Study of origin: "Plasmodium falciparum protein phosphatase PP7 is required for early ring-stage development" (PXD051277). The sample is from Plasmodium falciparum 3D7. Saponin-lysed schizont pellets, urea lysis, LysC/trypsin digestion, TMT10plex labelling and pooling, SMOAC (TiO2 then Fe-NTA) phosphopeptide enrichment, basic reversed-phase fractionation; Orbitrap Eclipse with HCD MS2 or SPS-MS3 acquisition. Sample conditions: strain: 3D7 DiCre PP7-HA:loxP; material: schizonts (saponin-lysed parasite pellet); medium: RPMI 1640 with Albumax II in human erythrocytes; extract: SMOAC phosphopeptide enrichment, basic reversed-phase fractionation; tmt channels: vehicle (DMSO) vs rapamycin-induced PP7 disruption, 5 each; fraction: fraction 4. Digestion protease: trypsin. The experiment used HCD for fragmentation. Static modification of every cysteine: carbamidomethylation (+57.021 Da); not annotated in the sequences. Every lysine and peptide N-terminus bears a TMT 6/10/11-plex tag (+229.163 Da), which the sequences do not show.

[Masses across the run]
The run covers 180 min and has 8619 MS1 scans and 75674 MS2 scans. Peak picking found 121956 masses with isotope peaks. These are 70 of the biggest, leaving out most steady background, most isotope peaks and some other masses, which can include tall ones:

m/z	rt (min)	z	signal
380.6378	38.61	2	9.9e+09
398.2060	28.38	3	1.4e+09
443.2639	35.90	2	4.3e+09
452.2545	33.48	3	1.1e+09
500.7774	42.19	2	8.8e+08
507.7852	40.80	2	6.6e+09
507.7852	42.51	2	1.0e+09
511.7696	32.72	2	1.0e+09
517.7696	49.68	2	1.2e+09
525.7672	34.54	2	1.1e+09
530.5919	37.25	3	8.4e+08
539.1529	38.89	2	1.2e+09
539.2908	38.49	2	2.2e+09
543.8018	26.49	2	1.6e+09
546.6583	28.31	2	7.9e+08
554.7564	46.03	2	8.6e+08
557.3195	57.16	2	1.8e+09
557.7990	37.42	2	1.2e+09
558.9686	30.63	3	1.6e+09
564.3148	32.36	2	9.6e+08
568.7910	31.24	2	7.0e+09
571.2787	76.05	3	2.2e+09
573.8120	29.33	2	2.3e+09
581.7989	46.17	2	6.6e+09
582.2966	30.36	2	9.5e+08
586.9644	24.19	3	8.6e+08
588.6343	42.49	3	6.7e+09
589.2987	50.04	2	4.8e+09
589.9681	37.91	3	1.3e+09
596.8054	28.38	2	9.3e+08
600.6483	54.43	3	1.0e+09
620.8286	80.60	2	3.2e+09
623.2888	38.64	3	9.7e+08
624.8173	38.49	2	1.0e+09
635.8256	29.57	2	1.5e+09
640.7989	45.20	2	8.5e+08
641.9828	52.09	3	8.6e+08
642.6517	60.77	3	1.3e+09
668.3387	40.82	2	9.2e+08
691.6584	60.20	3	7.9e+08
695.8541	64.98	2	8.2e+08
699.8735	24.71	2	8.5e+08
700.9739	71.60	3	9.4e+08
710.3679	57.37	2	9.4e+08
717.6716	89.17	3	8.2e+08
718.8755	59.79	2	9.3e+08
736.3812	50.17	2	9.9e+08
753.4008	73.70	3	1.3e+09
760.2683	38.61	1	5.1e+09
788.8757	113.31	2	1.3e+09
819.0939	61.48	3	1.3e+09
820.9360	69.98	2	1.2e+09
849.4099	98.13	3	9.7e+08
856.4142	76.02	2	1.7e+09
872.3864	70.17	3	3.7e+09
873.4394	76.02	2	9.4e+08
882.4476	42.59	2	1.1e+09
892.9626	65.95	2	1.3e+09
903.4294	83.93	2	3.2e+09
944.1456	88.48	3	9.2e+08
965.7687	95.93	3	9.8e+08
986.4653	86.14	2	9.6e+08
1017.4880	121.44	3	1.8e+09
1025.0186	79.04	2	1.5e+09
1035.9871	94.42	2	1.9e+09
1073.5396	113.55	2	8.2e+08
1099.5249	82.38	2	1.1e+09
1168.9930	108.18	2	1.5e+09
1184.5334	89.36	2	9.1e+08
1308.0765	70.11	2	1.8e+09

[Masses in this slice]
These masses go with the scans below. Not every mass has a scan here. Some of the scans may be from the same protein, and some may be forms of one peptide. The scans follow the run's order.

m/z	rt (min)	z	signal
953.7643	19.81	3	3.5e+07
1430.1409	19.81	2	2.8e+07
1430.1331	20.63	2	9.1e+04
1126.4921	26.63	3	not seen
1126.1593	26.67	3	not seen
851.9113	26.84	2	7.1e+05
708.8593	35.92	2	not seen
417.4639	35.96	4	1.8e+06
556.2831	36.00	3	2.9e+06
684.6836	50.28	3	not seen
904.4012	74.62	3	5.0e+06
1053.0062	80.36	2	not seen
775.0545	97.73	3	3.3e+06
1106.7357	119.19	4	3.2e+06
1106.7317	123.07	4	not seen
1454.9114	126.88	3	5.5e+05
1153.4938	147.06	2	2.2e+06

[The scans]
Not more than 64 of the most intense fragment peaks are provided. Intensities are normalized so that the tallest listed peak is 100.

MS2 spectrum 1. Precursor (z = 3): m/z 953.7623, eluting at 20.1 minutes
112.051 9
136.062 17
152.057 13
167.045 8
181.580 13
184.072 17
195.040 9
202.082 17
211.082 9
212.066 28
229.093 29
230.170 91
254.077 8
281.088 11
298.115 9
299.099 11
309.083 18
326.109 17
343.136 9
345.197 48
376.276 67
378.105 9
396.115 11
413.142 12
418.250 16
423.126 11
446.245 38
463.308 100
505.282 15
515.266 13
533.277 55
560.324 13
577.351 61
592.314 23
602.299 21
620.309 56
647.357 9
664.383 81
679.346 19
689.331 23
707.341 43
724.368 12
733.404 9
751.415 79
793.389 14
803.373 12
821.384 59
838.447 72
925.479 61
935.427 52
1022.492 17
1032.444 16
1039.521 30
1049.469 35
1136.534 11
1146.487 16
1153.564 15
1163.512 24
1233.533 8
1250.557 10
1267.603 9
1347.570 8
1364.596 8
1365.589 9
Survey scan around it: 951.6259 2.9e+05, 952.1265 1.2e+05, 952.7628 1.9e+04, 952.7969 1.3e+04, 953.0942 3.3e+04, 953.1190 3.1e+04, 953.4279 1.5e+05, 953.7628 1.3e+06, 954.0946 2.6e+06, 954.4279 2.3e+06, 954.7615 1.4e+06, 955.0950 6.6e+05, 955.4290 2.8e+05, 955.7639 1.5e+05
Peaks accounted for: y1 +K (376.276) | y2 +S (463.308) | y3 +N (577.351) | y4 +S (664.383) | y5 +S (751.415) | y6 +S (838.447) | y7 +S (925.479) | y8 +N (1039.521) | y9 +N (1153.564) | y10 +N (1267.603) | b1 +D (345.197) | b2 +T (446.245) | b3 +S (533.277) | b4 +S (620.309) | b5 +S (707.341) | b6 +N (821.384) | b7 +N (935.427) | b8 +N (1049.469) | b9 +N (1163.512) | b11 +SN (1364.596) | y3-NH3 (560.324) | y4-NH3 (647.357) | y5-H2O (733.404) | y8-NH3 (1022.492) | y9-NH3 (1136.534) | b3-H2O (515.266) | b4-H2O (602.299) | b5-H2O (689.331) | b6-H2O (803.373) | b8-NH3 (1032.444) | b9-NH3 (1146.487) | b11-NH3 (1347.570) | a2 (418.250) | a3 (505.282) | a4 (592.314) | a5 (679.346) | a6 (793.389) | int. SN-H2O (184.072) | int. SN (202.082) | int. NN (229.093) | int. NNN (343.136) | whole tag (230.170) | b11 M+1 (1365.589)
Proposed peptide: DTSSSNNNNSNNNNNNSSSSNSK (very high)
Source protein: Eukaryotic translation initiation factor 5, putative (PF3D7_1206700, Q8I5X8)

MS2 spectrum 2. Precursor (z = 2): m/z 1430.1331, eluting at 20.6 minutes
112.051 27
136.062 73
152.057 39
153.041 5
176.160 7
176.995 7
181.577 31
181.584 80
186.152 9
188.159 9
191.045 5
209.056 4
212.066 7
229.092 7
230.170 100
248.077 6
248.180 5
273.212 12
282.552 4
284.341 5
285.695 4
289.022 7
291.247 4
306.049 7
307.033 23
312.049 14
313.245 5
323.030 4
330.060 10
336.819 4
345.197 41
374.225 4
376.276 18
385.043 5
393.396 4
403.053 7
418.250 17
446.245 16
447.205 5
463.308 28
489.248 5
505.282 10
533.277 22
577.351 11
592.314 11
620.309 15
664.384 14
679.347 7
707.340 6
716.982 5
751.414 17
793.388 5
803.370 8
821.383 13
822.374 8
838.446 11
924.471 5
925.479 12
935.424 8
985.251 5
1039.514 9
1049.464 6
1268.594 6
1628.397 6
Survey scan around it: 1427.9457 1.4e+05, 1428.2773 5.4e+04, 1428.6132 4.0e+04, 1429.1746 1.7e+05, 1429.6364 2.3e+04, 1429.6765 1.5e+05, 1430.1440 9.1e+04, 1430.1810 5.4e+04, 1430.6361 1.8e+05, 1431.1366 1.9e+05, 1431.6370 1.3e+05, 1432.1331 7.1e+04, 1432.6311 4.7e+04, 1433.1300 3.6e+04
The same neutral mass as scan 1, at another charge. The peaks in common include scan 1's y1, y2, y3, y4, y5, y6, y7 and y8.
Peaks accounted for: y1 +K (376.276) | y2 +S (463.308) | y3 +N (577.351) | y4 +S (664.384) | y5 +S (751.414) | y6 +S (838.446) | y7 +S (925.479) | y8 +N (1039.514) | b1 +D (345.197) | b2 +T (446.245) | b3 +S (533.277) | b4 +S (620.309) | b5 +S (707.340) | b6 +N (821.383) | b7 +N (935.424) | b8 +N (1049.464) | b6-H2O (803.370) | a2 (418.250) | a3 (505.282) | a4 (592.314) | a5 (679.347) | a6 (793.388) | whole tag (230.170)
Proposed peptide: DTSSSNNNNSNNNNNNSSSSNSK (high)
Source protein: Eukaryotic translation initiation factor 5, putative (PF3D7_1206700, Q8I5X8)

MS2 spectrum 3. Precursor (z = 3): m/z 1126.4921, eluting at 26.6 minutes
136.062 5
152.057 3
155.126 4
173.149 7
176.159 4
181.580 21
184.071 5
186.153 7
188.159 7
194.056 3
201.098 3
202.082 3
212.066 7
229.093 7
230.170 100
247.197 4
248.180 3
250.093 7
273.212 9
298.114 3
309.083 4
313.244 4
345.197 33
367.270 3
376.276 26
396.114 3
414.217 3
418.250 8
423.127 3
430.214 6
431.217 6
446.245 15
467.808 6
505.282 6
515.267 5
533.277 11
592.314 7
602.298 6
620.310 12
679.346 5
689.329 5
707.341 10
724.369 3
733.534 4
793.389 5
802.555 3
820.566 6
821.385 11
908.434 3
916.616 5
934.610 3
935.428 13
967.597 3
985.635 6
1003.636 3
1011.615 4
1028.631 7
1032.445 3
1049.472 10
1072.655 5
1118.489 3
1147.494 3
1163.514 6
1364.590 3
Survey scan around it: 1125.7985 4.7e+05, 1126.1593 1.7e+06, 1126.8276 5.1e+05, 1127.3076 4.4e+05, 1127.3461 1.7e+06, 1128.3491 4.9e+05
Peaks accounted for: y1 +K (376.276) | y2 +K (733.534) | y2(2+) (367.270) | y3 +S (820.566) | y4 +N (934.610) | y4(2+) (467.808) | b1 +D (345.197) | b2 +T (446.245) | b3 +S (533.277) | b4 +S (620.310) | b5 +S (707.341) | b6 +N (821.385) | b7 +N (935.428) | b8 +N (1049.472) | b9 +N (1163.514) | b11 +SN (1364.590) | y3-H2O (802.555) | y5-H3PO4 (1003.636) | b3-H2O (515.267) | b4-H2O (602.298) | b5-H2O (689.329) | b8-NH3 (1032.445) | a2 (418.250) | a3 (505.282) | a4 (592.314) | a5 (679.346) | a6 (793.389) | int. SN-H2O (184.071) | int. NN-CO (201.098) | int. SN (202.082) | int. NN (229.093) | whole tag (230.170)
Proposed peptide: DTSSSNNNNSNNNNNNS[+79.9663]SSS[+79.9663]NSKK at M+1 (very low); or DTSSSNNNNSNNNNNNSSS[+79.9663]S[+79.9663]NSKK at M+1 (very low); or DTSSSNNNNSNNNNNNSS[+79.9663]SS[+79.9663]NSKK at M+1 (very low); or DTSSSNNNNSNNNNNNS[+79.9663]S[+79.9663]SSNSKK at M+1 (very low)
Source protein: Eukaryotic translation initiation factor 5, putative (PF3D7_1206700, Q8I5X8), if the peptide is right

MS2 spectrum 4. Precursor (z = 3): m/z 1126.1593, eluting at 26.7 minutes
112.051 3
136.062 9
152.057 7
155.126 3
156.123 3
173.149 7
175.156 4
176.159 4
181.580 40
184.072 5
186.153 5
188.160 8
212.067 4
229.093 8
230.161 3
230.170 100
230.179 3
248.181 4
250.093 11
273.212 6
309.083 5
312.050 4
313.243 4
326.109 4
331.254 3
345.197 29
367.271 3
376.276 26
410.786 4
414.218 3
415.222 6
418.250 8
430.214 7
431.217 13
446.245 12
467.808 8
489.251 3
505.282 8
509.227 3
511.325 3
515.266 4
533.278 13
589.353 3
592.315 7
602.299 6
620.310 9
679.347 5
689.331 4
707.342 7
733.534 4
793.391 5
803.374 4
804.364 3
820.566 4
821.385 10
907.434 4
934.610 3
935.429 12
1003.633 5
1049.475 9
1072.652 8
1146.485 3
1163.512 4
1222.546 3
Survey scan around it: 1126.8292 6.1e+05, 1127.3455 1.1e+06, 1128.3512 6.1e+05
Peaks accounted for: y1 +K (376.276) | y2 +K (733.534) | y2(2+) (367.271) | y3 +S (820.566) | y3(2+) (410.786) | y4 +N (934.610) | y4(2+) (467.808) | b1 +D (345.197) | b2 +T (446.245) | b3 +S (533.278) | b4 +S (620.310) | b5 +S (707.342) | b6 +N (821.385) | b7 +N (935.429) | b8 +N (1049.475) | b9 +N (1163.512) | y5-H3PO4 (1003.633) | y7-H3PO4(2+) (589.353) | b3-H2O (515.266) | b4-H2O (602.299) | b5-H2O (689.331) | b6-H2O (803.374) | b6-NH3 (804.364) | b9-NH3 (1146.485) | a2 (418.250) | a3 (505.282) | a4 (592.315) | a5 (679.347) | a6 (793.391) | a7 (907.434) | whole tag (230.170)
Proposed peptide: DTSSSNNNNSNNNNNNS[+79.9663]SSS[+79.9663]NSKK (very low); or DTSSSNNNNS[+79.9663]NNNNNNSSSS[+79.9663]NSKK (very low); or DTSSSNNNNSNNNNNNS[+79.9663]SS[+79.9663]SNSKK (very low); or DTSSSNNNNSNNNNNNS[+79.9663]S[+79.9663]SSNSKK (very low)
Source protein: Eukaryotic translation initiation factor 5, putative (PF3D7_1206700, Q8I5X8), if the peptide is right

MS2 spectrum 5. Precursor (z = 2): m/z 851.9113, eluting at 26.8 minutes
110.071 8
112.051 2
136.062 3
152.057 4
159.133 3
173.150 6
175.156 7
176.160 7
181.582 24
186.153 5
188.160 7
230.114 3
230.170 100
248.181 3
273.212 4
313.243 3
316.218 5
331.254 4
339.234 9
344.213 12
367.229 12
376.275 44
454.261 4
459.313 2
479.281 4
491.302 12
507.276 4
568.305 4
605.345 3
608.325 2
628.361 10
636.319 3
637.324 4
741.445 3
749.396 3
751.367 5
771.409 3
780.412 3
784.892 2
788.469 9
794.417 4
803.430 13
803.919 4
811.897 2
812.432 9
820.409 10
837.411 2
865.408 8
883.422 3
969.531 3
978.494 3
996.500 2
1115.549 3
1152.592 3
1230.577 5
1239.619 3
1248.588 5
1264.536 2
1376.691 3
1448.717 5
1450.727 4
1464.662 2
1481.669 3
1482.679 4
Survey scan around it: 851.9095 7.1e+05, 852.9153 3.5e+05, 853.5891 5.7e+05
Peaks accounted for: y1 +K (376.275) | y2 +D (491.302) | y3 +N (605.345) | b1 +N (344.213) | b2 +Y (507.276) | b3 +E (636.319) | a1 (316.218) | a2 (479.281) | a3 (608.325) | whole tag (230.170)
Proposed peptide: NYENNSM[+15.9949]NDK (low)
Source protein: Mitochondrial carrier protein, putative (PF3D7_0108800, Q8I254), if the peptide is right

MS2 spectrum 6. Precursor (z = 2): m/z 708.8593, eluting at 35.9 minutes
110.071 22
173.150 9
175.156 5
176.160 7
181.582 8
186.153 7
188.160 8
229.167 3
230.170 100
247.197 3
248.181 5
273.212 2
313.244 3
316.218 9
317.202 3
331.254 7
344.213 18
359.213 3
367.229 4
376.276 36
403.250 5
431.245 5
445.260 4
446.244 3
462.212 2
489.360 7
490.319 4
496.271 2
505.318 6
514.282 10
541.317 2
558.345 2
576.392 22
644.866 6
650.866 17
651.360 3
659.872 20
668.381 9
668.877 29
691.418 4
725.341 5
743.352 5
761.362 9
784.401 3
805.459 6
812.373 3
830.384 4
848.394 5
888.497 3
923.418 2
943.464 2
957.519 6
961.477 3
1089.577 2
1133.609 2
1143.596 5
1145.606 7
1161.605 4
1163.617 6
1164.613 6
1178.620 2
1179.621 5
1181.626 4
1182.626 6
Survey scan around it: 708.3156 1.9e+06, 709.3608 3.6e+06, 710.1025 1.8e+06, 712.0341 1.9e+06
Peaks accounted for: y1 +K (376.276) | y2 +I (489.360) | y3 +S (576.392) | y4 +D (691.418) | y5 +N (805.459) | b1 +N (344.213) | b2 +S (431.245) | y6-H3PO4 (888.497) | b3-H3PO4 (514.282) | b5-H3PO4 (743.352) | b6-H3PO4 (830.384) | b7-H3PO4 (943.464) | a1 (316.218) | a2 (403.250) | precursor-H3PO4(2+) (659.872) | whole tag (230.170)
Proposed peptide: NST[+79.9663]NDSIK (high)
Source protein: Eukaryotic translation initiation factor 5, putative (PF3D7_1206700, Q8I5X8)

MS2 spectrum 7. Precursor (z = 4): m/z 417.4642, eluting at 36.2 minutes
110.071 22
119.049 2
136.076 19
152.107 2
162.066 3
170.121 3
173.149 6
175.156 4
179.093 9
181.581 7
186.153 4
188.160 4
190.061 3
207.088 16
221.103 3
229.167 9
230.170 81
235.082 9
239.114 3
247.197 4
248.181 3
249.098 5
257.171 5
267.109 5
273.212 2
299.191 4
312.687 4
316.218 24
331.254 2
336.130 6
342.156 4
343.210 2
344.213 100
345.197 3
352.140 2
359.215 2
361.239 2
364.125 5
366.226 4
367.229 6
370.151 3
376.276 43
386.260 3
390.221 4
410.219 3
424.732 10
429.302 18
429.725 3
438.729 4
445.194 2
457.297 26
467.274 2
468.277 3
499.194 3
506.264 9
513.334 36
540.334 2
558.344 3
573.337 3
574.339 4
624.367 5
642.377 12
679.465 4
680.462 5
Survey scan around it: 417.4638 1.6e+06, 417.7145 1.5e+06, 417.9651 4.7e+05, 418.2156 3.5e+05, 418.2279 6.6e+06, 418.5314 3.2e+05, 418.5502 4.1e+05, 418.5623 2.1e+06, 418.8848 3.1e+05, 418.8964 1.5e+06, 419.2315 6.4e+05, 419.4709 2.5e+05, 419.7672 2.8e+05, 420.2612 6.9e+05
Peaks accounted for: y1 +K (376.276) | y2 +H (513.334) | y2(2+) (257.171) | y3 +E (642.377) | y4(2+) +H (390.221) | b1 +N (344.213) | b2 +L (457.297) | b3 +T (558.344) | y3-H2O (624.367) | y3-H2O(2+) (312.687) | y5-H3PO4(2+) (424.732) | y6-H3PO4(2+) (506.264) | b3-H2O (540.334) | a1 (316.218) | a2 (429.302) | int. HE-CO (239.114) | int. HE-H2O (249.098) | int. HE (267.109) | imm(H) (110.071) | imm(Y) (136.076) | whole tag (230.170)
Proposed peptide: NLTYS[+79.9663]HEHK (high)
Source protein: Exoribonuclease, putative (PF3D7_0909400, Q8I358)

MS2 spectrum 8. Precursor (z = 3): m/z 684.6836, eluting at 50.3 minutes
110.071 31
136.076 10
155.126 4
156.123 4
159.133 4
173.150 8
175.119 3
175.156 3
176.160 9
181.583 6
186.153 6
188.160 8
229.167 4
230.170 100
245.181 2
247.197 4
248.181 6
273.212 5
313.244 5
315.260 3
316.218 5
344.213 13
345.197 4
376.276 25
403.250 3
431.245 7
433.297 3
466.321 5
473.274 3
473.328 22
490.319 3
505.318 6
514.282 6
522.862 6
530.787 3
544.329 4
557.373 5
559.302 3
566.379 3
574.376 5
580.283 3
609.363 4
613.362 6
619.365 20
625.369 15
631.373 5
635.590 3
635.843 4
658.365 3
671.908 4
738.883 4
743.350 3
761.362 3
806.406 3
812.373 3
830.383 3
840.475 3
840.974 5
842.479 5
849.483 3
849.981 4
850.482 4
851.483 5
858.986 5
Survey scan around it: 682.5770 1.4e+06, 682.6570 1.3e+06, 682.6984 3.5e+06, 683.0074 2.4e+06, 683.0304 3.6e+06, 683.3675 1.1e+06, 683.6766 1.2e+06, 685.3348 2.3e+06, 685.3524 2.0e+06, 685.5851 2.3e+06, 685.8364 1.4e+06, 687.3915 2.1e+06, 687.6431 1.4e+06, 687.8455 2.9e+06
Against scan 6, the neutral mass is about 635.32 Da heavier. Shared peaks include that scan's b1, b2 and y1.
Peaks accounted for: y1 +K (376.276) | y2 +P (473.328) | y3 +T (574.376) | y4(2+) +K (466.321) | y5(2+) +I (522.862) | b1 +N (344.213) | b2 +S (431.245) | y6-H3PO4(2+) (557.373) | y8-H3PO4(2+) (671.908) | b3-H3PO4 (514.282) | b5-H3PO4 (743.350) | b10-NH3(2+) (830.383) | a1 (316.218) | a2 (403.250) | whole tag (230.170)
Proposed peptide: NST[+79.9663]NDS[+79.9663]IKTPK (high)
Source protein: a variant or close relative of Eukaryotic translation initiation factor 5, putative (PF3D7_1206700, Q8I5X8)

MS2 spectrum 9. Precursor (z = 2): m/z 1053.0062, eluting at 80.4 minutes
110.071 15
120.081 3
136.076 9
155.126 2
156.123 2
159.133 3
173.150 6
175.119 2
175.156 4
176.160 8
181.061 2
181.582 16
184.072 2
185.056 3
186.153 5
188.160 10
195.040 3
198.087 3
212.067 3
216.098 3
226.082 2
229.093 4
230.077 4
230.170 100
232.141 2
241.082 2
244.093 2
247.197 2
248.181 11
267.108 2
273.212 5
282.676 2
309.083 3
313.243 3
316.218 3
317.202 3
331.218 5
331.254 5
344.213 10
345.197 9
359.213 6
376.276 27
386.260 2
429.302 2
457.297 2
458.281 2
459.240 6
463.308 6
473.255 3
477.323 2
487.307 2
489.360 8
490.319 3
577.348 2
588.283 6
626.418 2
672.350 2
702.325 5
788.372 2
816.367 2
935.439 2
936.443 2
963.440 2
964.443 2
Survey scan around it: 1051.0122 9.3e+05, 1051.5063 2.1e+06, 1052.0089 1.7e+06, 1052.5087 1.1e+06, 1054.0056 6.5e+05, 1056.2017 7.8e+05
Peaks accounted for: y1 +K (376.276) | y2 +S (463.308) | y3 +N (577.348) | b1 +E (359.213) | b2 +N (473.255) | b3 +D (588.283) | b4 +N (702.325) | b5 +N (816.367) | b6 +F (963.440) | a1 (331.218) | a5 (788.372) | a6 (935.439) | imm(F) (120.081) | whole tag (230.170) | b6 M+1 (964.443)
Proposed peptide: ENDNNFIGDS[+79.9663]INSK (moderate)
Source protein: Mitochondrial carrier protein, putative (PF3D7_0108800, Q8I254), if the peptide is right

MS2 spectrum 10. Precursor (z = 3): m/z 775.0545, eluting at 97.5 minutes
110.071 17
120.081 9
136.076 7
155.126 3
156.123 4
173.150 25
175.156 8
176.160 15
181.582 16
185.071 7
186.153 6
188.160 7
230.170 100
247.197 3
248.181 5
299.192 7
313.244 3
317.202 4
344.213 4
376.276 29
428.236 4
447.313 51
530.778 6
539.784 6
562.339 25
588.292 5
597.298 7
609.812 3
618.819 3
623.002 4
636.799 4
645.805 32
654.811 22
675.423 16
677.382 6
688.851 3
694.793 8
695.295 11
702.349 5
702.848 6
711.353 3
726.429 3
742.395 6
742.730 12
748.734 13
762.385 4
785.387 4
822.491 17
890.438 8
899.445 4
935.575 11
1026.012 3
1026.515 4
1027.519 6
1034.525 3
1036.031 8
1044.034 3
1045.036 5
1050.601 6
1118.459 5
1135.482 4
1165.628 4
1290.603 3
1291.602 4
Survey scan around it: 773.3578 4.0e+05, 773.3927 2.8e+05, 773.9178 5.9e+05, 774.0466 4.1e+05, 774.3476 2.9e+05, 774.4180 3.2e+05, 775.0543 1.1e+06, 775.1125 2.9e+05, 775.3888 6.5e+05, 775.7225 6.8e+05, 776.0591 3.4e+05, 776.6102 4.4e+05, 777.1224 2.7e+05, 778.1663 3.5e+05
Peaks accounted for: y1 +K (376.276) | y2 +A (447.313) | y3 +D (562.339) | y4 +L (675.423) | y5 +F (822.491) | y6 +I (935.575) | y7 +D (1050.601) | y8 +D (1165.628) | b7(2+) (694.793) | b2-H3PO4 (428.236) | b5-H3PO4(2+) (530.778) | b6-H3PO4(2+) (588.292) | b7-H3PO4 (1290.603) | b7-H3PO4(2+) (645.805) | b8-H3PO4(2+) (702.349) | precursor-H3PO4(3+) (742.395) | imm(F) (120.081) | whole tag (230.170) | b7(2+) M+1 (695.295) | b8-H3PO4(2+) M+1 (702.848) | precursor-H3PO4(3+) M+1 (742.730) | b7-H3PO4 M+1 (1291.602)
Proposed peptide: S[+79.9663]EKCDDDIFLDAK (very high)
Source protein: Eukaryotic translation initiation factor 5, putative (PF3D7_1206700, Q8I5X8)

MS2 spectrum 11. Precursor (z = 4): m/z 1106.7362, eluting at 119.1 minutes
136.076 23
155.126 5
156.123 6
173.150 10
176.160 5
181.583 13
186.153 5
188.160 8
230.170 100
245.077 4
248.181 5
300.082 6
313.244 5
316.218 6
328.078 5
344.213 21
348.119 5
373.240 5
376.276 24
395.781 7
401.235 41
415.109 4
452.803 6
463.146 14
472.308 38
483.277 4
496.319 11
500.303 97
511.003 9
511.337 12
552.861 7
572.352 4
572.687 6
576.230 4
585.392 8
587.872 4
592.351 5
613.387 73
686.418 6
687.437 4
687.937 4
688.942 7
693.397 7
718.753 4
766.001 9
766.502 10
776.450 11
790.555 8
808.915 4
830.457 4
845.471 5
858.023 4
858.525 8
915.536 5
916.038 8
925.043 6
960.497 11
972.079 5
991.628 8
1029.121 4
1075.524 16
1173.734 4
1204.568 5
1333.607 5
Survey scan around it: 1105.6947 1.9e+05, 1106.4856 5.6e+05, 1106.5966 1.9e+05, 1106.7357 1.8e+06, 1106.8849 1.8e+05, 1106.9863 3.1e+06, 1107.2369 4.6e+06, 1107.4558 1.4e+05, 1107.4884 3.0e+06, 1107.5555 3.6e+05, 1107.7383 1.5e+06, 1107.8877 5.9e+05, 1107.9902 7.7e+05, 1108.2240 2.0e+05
Peaks accounted for: y1 +K (376.276) | y3 +GK (790.555) | y3(2+) (395.781) | y4(2+) +N (452.803) | y5 +S (991.628) | y5(2+) (496.319) | y6(2+) +I (552.861) | b1 +N (344.213) | b2 +G (401.235) | b3 +V (500.303) | b4 +I (613.387) | b5 +Y (776.450) | y7-H3PO4 (1173.734) | y8-H3PO4(2+) (766.001) | b3-NH3 (483.277) | b6-H3PO4 (845.471) | b7-H3PO4 (960.497) | b8-H3PO4 (1075.524) | b9-H3PO4 (1204.568) | b10-H3PO4 (1333.607) | a1 (316.218) | a2 (373.240) | a3 (472.308) | a4 (585.392) | int. DE (245.077) | imm(Y) (136.076) | whole tag (230.170) | y8-H3PO4(2+) M+1 (766.502)
Proposed peptide: NGVIYS[+79.9663]DDEENDDS[+79.9663]DDLLDS[+79.9663]DKS[+79.9663]ISNGKK (very high)
Source protein: Eukaryotic translation initiation factor 5, putative (PF3D7_1206700, Q8I5X8)

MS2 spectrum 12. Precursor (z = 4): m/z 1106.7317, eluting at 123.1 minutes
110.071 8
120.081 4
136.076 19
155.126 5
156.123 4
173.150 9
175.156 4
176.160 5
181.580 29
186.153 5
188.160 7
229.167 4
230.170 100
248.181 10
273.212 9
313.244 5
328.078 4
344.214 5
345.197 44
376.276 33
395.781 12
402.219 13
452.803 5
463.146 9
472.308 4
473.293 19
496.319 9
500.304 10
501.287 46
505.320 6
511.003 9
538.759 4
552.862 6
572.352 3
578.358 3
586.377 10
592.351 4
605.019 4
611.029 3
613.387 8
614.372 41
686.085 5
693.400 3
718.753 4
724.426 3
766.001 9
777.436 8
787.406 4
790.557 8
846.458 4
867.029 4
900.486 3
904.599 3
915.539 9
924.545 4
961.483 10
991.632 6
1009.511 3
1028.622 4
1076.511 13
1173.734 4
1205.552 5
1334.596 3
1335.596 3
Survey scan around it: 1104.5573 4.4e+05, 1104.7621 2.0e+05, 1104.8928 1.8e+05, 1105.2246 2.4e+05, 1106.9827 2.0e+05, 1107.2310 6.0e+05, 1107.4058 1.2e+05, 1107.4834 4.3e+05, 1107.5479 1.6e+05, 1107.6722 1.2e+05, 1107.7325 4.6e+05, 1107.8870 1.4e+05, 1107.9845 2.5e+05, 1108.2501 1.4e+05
Same precursor as scan 11, but 4 min later. A modification may sit on another residue here, which would move the fragments between the two sites. Recurring here: that scan's b4, y1, y3, y3(2+), y4(2+), y5, y5(2+) and y6(2+).
Peaks accounted for: y1 +K (376.276) | y3 +GK (790.557) | y3(2+) (395.781) | y4 +N (904.599) | y4(2+) (452.803) | y5 +S (991.632) | y5(2+) (496.319) | y6(2+) +I (552.862) | b1 +N (344.214) | b3 +GV (500.304) | b4 +I (613.387) | y7-H3PO4 (1173.734) | y8-H3PO4(2+) (766.001) | y10-H3PO4(2+) (867.029) | y11-H3PO4(2+) (924.545) | a3 (472.308) | imm(Y) (136.076) | whole tag (230.170)
Proposed peptide: NGVIY[+79.9663]S[+79.9663]DDEENDDS[+79.9663]DDLLDSDKS[+79.9663]ISNGKK (high)
Source protein: Eukaryotic translation initiation factor 5, putative (PF3D7_1206700, Q8I5X8)

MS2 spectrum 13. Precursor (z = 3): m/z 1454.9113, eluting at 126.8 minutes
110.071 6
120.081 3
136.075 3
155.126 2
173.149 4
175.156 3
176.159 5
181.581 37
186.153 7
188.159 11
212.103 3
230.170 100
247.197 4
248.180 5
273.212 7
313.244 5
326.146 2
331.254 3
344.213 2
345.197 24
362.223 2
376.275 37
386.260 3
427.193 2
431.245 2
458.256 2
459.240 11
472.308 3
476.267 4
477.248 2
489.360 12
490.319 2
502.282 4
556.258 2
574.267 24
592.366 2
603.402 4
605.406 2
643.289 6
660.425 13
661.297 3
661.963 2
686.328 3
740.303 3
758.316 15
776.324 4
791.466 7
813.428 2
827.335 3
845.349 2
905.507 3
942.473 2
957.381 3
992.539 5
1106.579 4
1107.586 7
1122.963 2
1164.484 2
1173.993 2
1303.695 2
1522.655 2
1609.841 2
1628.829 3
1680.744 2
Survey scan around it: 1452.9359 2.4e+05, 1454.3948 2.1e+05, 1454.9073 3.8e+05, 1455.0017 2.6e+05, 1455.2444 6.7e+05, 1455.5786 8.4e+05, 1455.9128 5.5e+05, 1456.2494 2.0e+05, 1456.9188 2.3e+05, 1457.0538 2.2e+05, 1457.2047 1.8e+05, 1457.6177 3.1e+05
Peaks accounted for: y1 +K (376.275) | y2 +L (489.360) | y3 +N (603.402) | y4 +G (660.425) | y5 +M (791.466) | y6 +N (905.507) | y7 +S (992.539) | y8 +N (1106.579) | b1 +D (345.197) | b2 +N (459.240) | b3 +D (574.267) | b4 +S (661.297) | b5 +D (776.324) | b3-H2O (556.258) | b4-H2O (643.289) | b5-H2O (758.316) | b6-H3PO4 (845.349) | a2 (431.245) | int. PNN (326.146) | whole tag (230.170)
Proposed peptide: DNDSDS[+79.9663]EES[+79.9663]DDEEEKNT[+79.9663]PNNT[+79.9663]INSNMGNLK (moderate)
Source protein: Eukaryotic translation initiation factor 5, putative (PF3D7_1206700, Q8I5X8), if the peptide is right

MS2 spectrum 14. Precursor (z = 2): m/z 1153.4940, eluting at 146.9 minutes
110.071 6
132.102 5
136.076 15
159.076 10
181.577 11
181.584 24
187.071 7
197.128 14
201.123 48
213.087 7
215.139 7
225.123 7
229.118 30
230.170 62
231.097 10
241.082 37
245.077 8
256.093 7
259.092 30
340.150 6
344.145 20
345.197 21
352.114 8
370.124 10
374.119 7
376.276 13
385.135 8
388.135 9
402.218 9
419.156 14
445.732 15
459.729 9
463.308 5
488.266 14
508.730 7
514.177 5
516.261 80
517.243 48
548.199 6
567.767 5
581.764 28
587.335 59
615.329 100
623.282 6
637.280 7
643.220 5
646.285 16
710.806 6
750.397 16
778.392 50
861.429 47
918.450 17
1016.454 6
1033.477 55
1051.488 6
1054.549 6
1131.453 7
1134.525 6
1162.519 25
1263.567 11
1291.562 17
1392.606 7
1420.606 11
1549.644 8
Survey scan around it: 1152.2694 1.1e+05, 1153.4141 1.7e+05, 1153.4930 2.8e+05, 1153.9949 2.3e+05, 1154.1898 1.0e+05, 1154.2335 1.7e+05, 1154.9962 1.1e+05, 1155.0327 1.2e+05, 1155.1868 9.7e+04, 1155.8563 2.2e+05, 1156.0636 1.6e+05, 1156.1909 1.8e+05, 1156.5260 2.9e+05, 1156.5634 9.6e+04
Peaks accounted for: y1 +I (132.102) | b1 +D (345.197) | b2 +G (402.218) | b3 +N (516.261) | b4 +V (615.329) | b5 +Y (778.392) | b8 +T[+79.9663]GD (1131.453) | b6-H3PO4 (861.429) | b7-H3PO4 (918.450) | b8-H3PO4 (1033.477) | b9-H3PO4 (1162.519) | b10-H3PO4 (1291.562) | b11-H3PO4 (1420.606) | b12-H3PO4 (1549.644) | a3 (488.266) | a4 (587.335) | a5 (750.397) | int. DA-CO (159.076) | int. DA (187.071) | int. ID-CO (201.123) | int. ID (229.118) | int. EE-CO (231.097) | int. EE-H2O (241.082) | int. DE (245.077) | int. EE (259.092) | int. DID (344.145) | int. EEE-H2O (370.124) | int. DEE (374.119) | int. EEE (388.135) | imm(Y) (136.076) | whole tag (230.170)
Proposed peptide: DGNVYT[+79.9663]GDEEEEIDIDAI (very high)
Source protein: Eukaryotic translation initiation factor 5, putative (PF3D7_1206700, Q8I5X8)

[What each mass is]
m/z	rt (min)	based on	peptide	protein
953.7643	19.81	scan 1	DTSSSNNNNSNNNNNNSSSSNSK	Eukaryotic translation initiation factor 5, putative (Q8I5X8)
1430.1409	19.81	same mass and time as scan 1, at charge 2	DTSSSNNNNSNNNNNNSSSSNSK	Eukaryotic translation initiation factor 5, putative (Q8I5X8)
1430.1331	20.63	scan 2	DTSSSNNNNSNNNNNNSSSSNSK	Eukaryotic translation initiation factor 5, putative (Q8I5X8)
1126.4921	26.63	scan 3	DTSSSNNNNSNNNNNNS[+79.9663]SSS[+79.9663]NSKK at M+1 (only a guess)	Eukaryotic translation initiation factor 5, putative (Q8I5X8), if the peptide is right
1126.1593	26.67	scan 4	DTSSSNNNNSNNNNNNS[+79.9663]SSS[+79.9663]NSKK (only a guess)	Eukaryotic translation initiation factor 5, putative (Q8I5X8), if the peptide is right
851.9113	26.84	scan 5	NYENNSM[+15.9949]NDK (uncertain)	Mitochondrial carrier protein, putative (Q8I254), if the peptide is right
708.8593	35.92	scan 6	NST[+79.9663]NDSIK	Eukaryotic translation initiation factor 5, putative (Q8I5X8)
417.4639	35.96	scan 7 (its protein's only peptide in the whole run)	NLTYS[+79.9663]HEHK	Exoribonuclease, putative (Q8I358) (rests on one peptide)
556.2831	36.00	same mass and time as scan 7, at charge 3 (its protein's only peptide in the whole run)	NLTYS[+79.9663]HEHK	Exoribonuclease, putative (Q8I358) (rests on one peptide)
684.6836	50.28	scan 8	NST[+79.9663]NDS[+79.9663]IKTPK	a variant or close relative of Eukaryotic translation initiation factor 5, putative (Q8I5X8)
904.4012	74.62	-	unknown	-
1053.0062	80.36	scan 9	ENDNNFIGDS[+79.9663]INSK (uncertain)	Mitochondrial carrier protein, putative (Q8I254), if the peptide is right
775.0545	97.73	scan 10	S[+79.9663]EKCDDDIFLDAK	Eukaryotic translation initiation factor 5, putative (Q8I5X8)
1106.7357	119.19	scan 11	NGVIYS[+79.9663]DDEENDDS[+79.9663]DDLLDS[+79.9663]DKS[+79.9663]ISNGKK	Eukaryotic translation initiation factor 5, putative (Q8I5X8)
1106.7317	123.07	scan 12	NGVIY[+79.9663]S[+79.9663]DDEENDDS[+79.9663]DDLLDSDKS[+79.9663]ISNGKK	Eukaryotic translation initiation factor 5, putative (Q8I5X8)
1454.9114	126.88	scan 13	DNDSDS[+79.9663]EES[+79.9663]DDEEEKNT[+79.9663]PNNT[+79.9663]INSNMGNLK (uncertain)	Eukaryotic translation initiation factor 5, putative (Q8I5X8), if the peptide is right
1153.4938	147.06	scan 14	DGNVYT[+79.9663]GDEEEEIDIDAI	Eukaryotic translation initiation factor 5, putative (Q8I5X8)

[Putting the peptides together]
- Scans 1, 2, 6, 8, 10, 11, 12 and 14: 6 peptides of Eukaryotic translation initiation factor 5, putative (PF3D7_1206700, Q8I5X8) or of its close relatives. Scans 3, 4 and 13 may belong here too.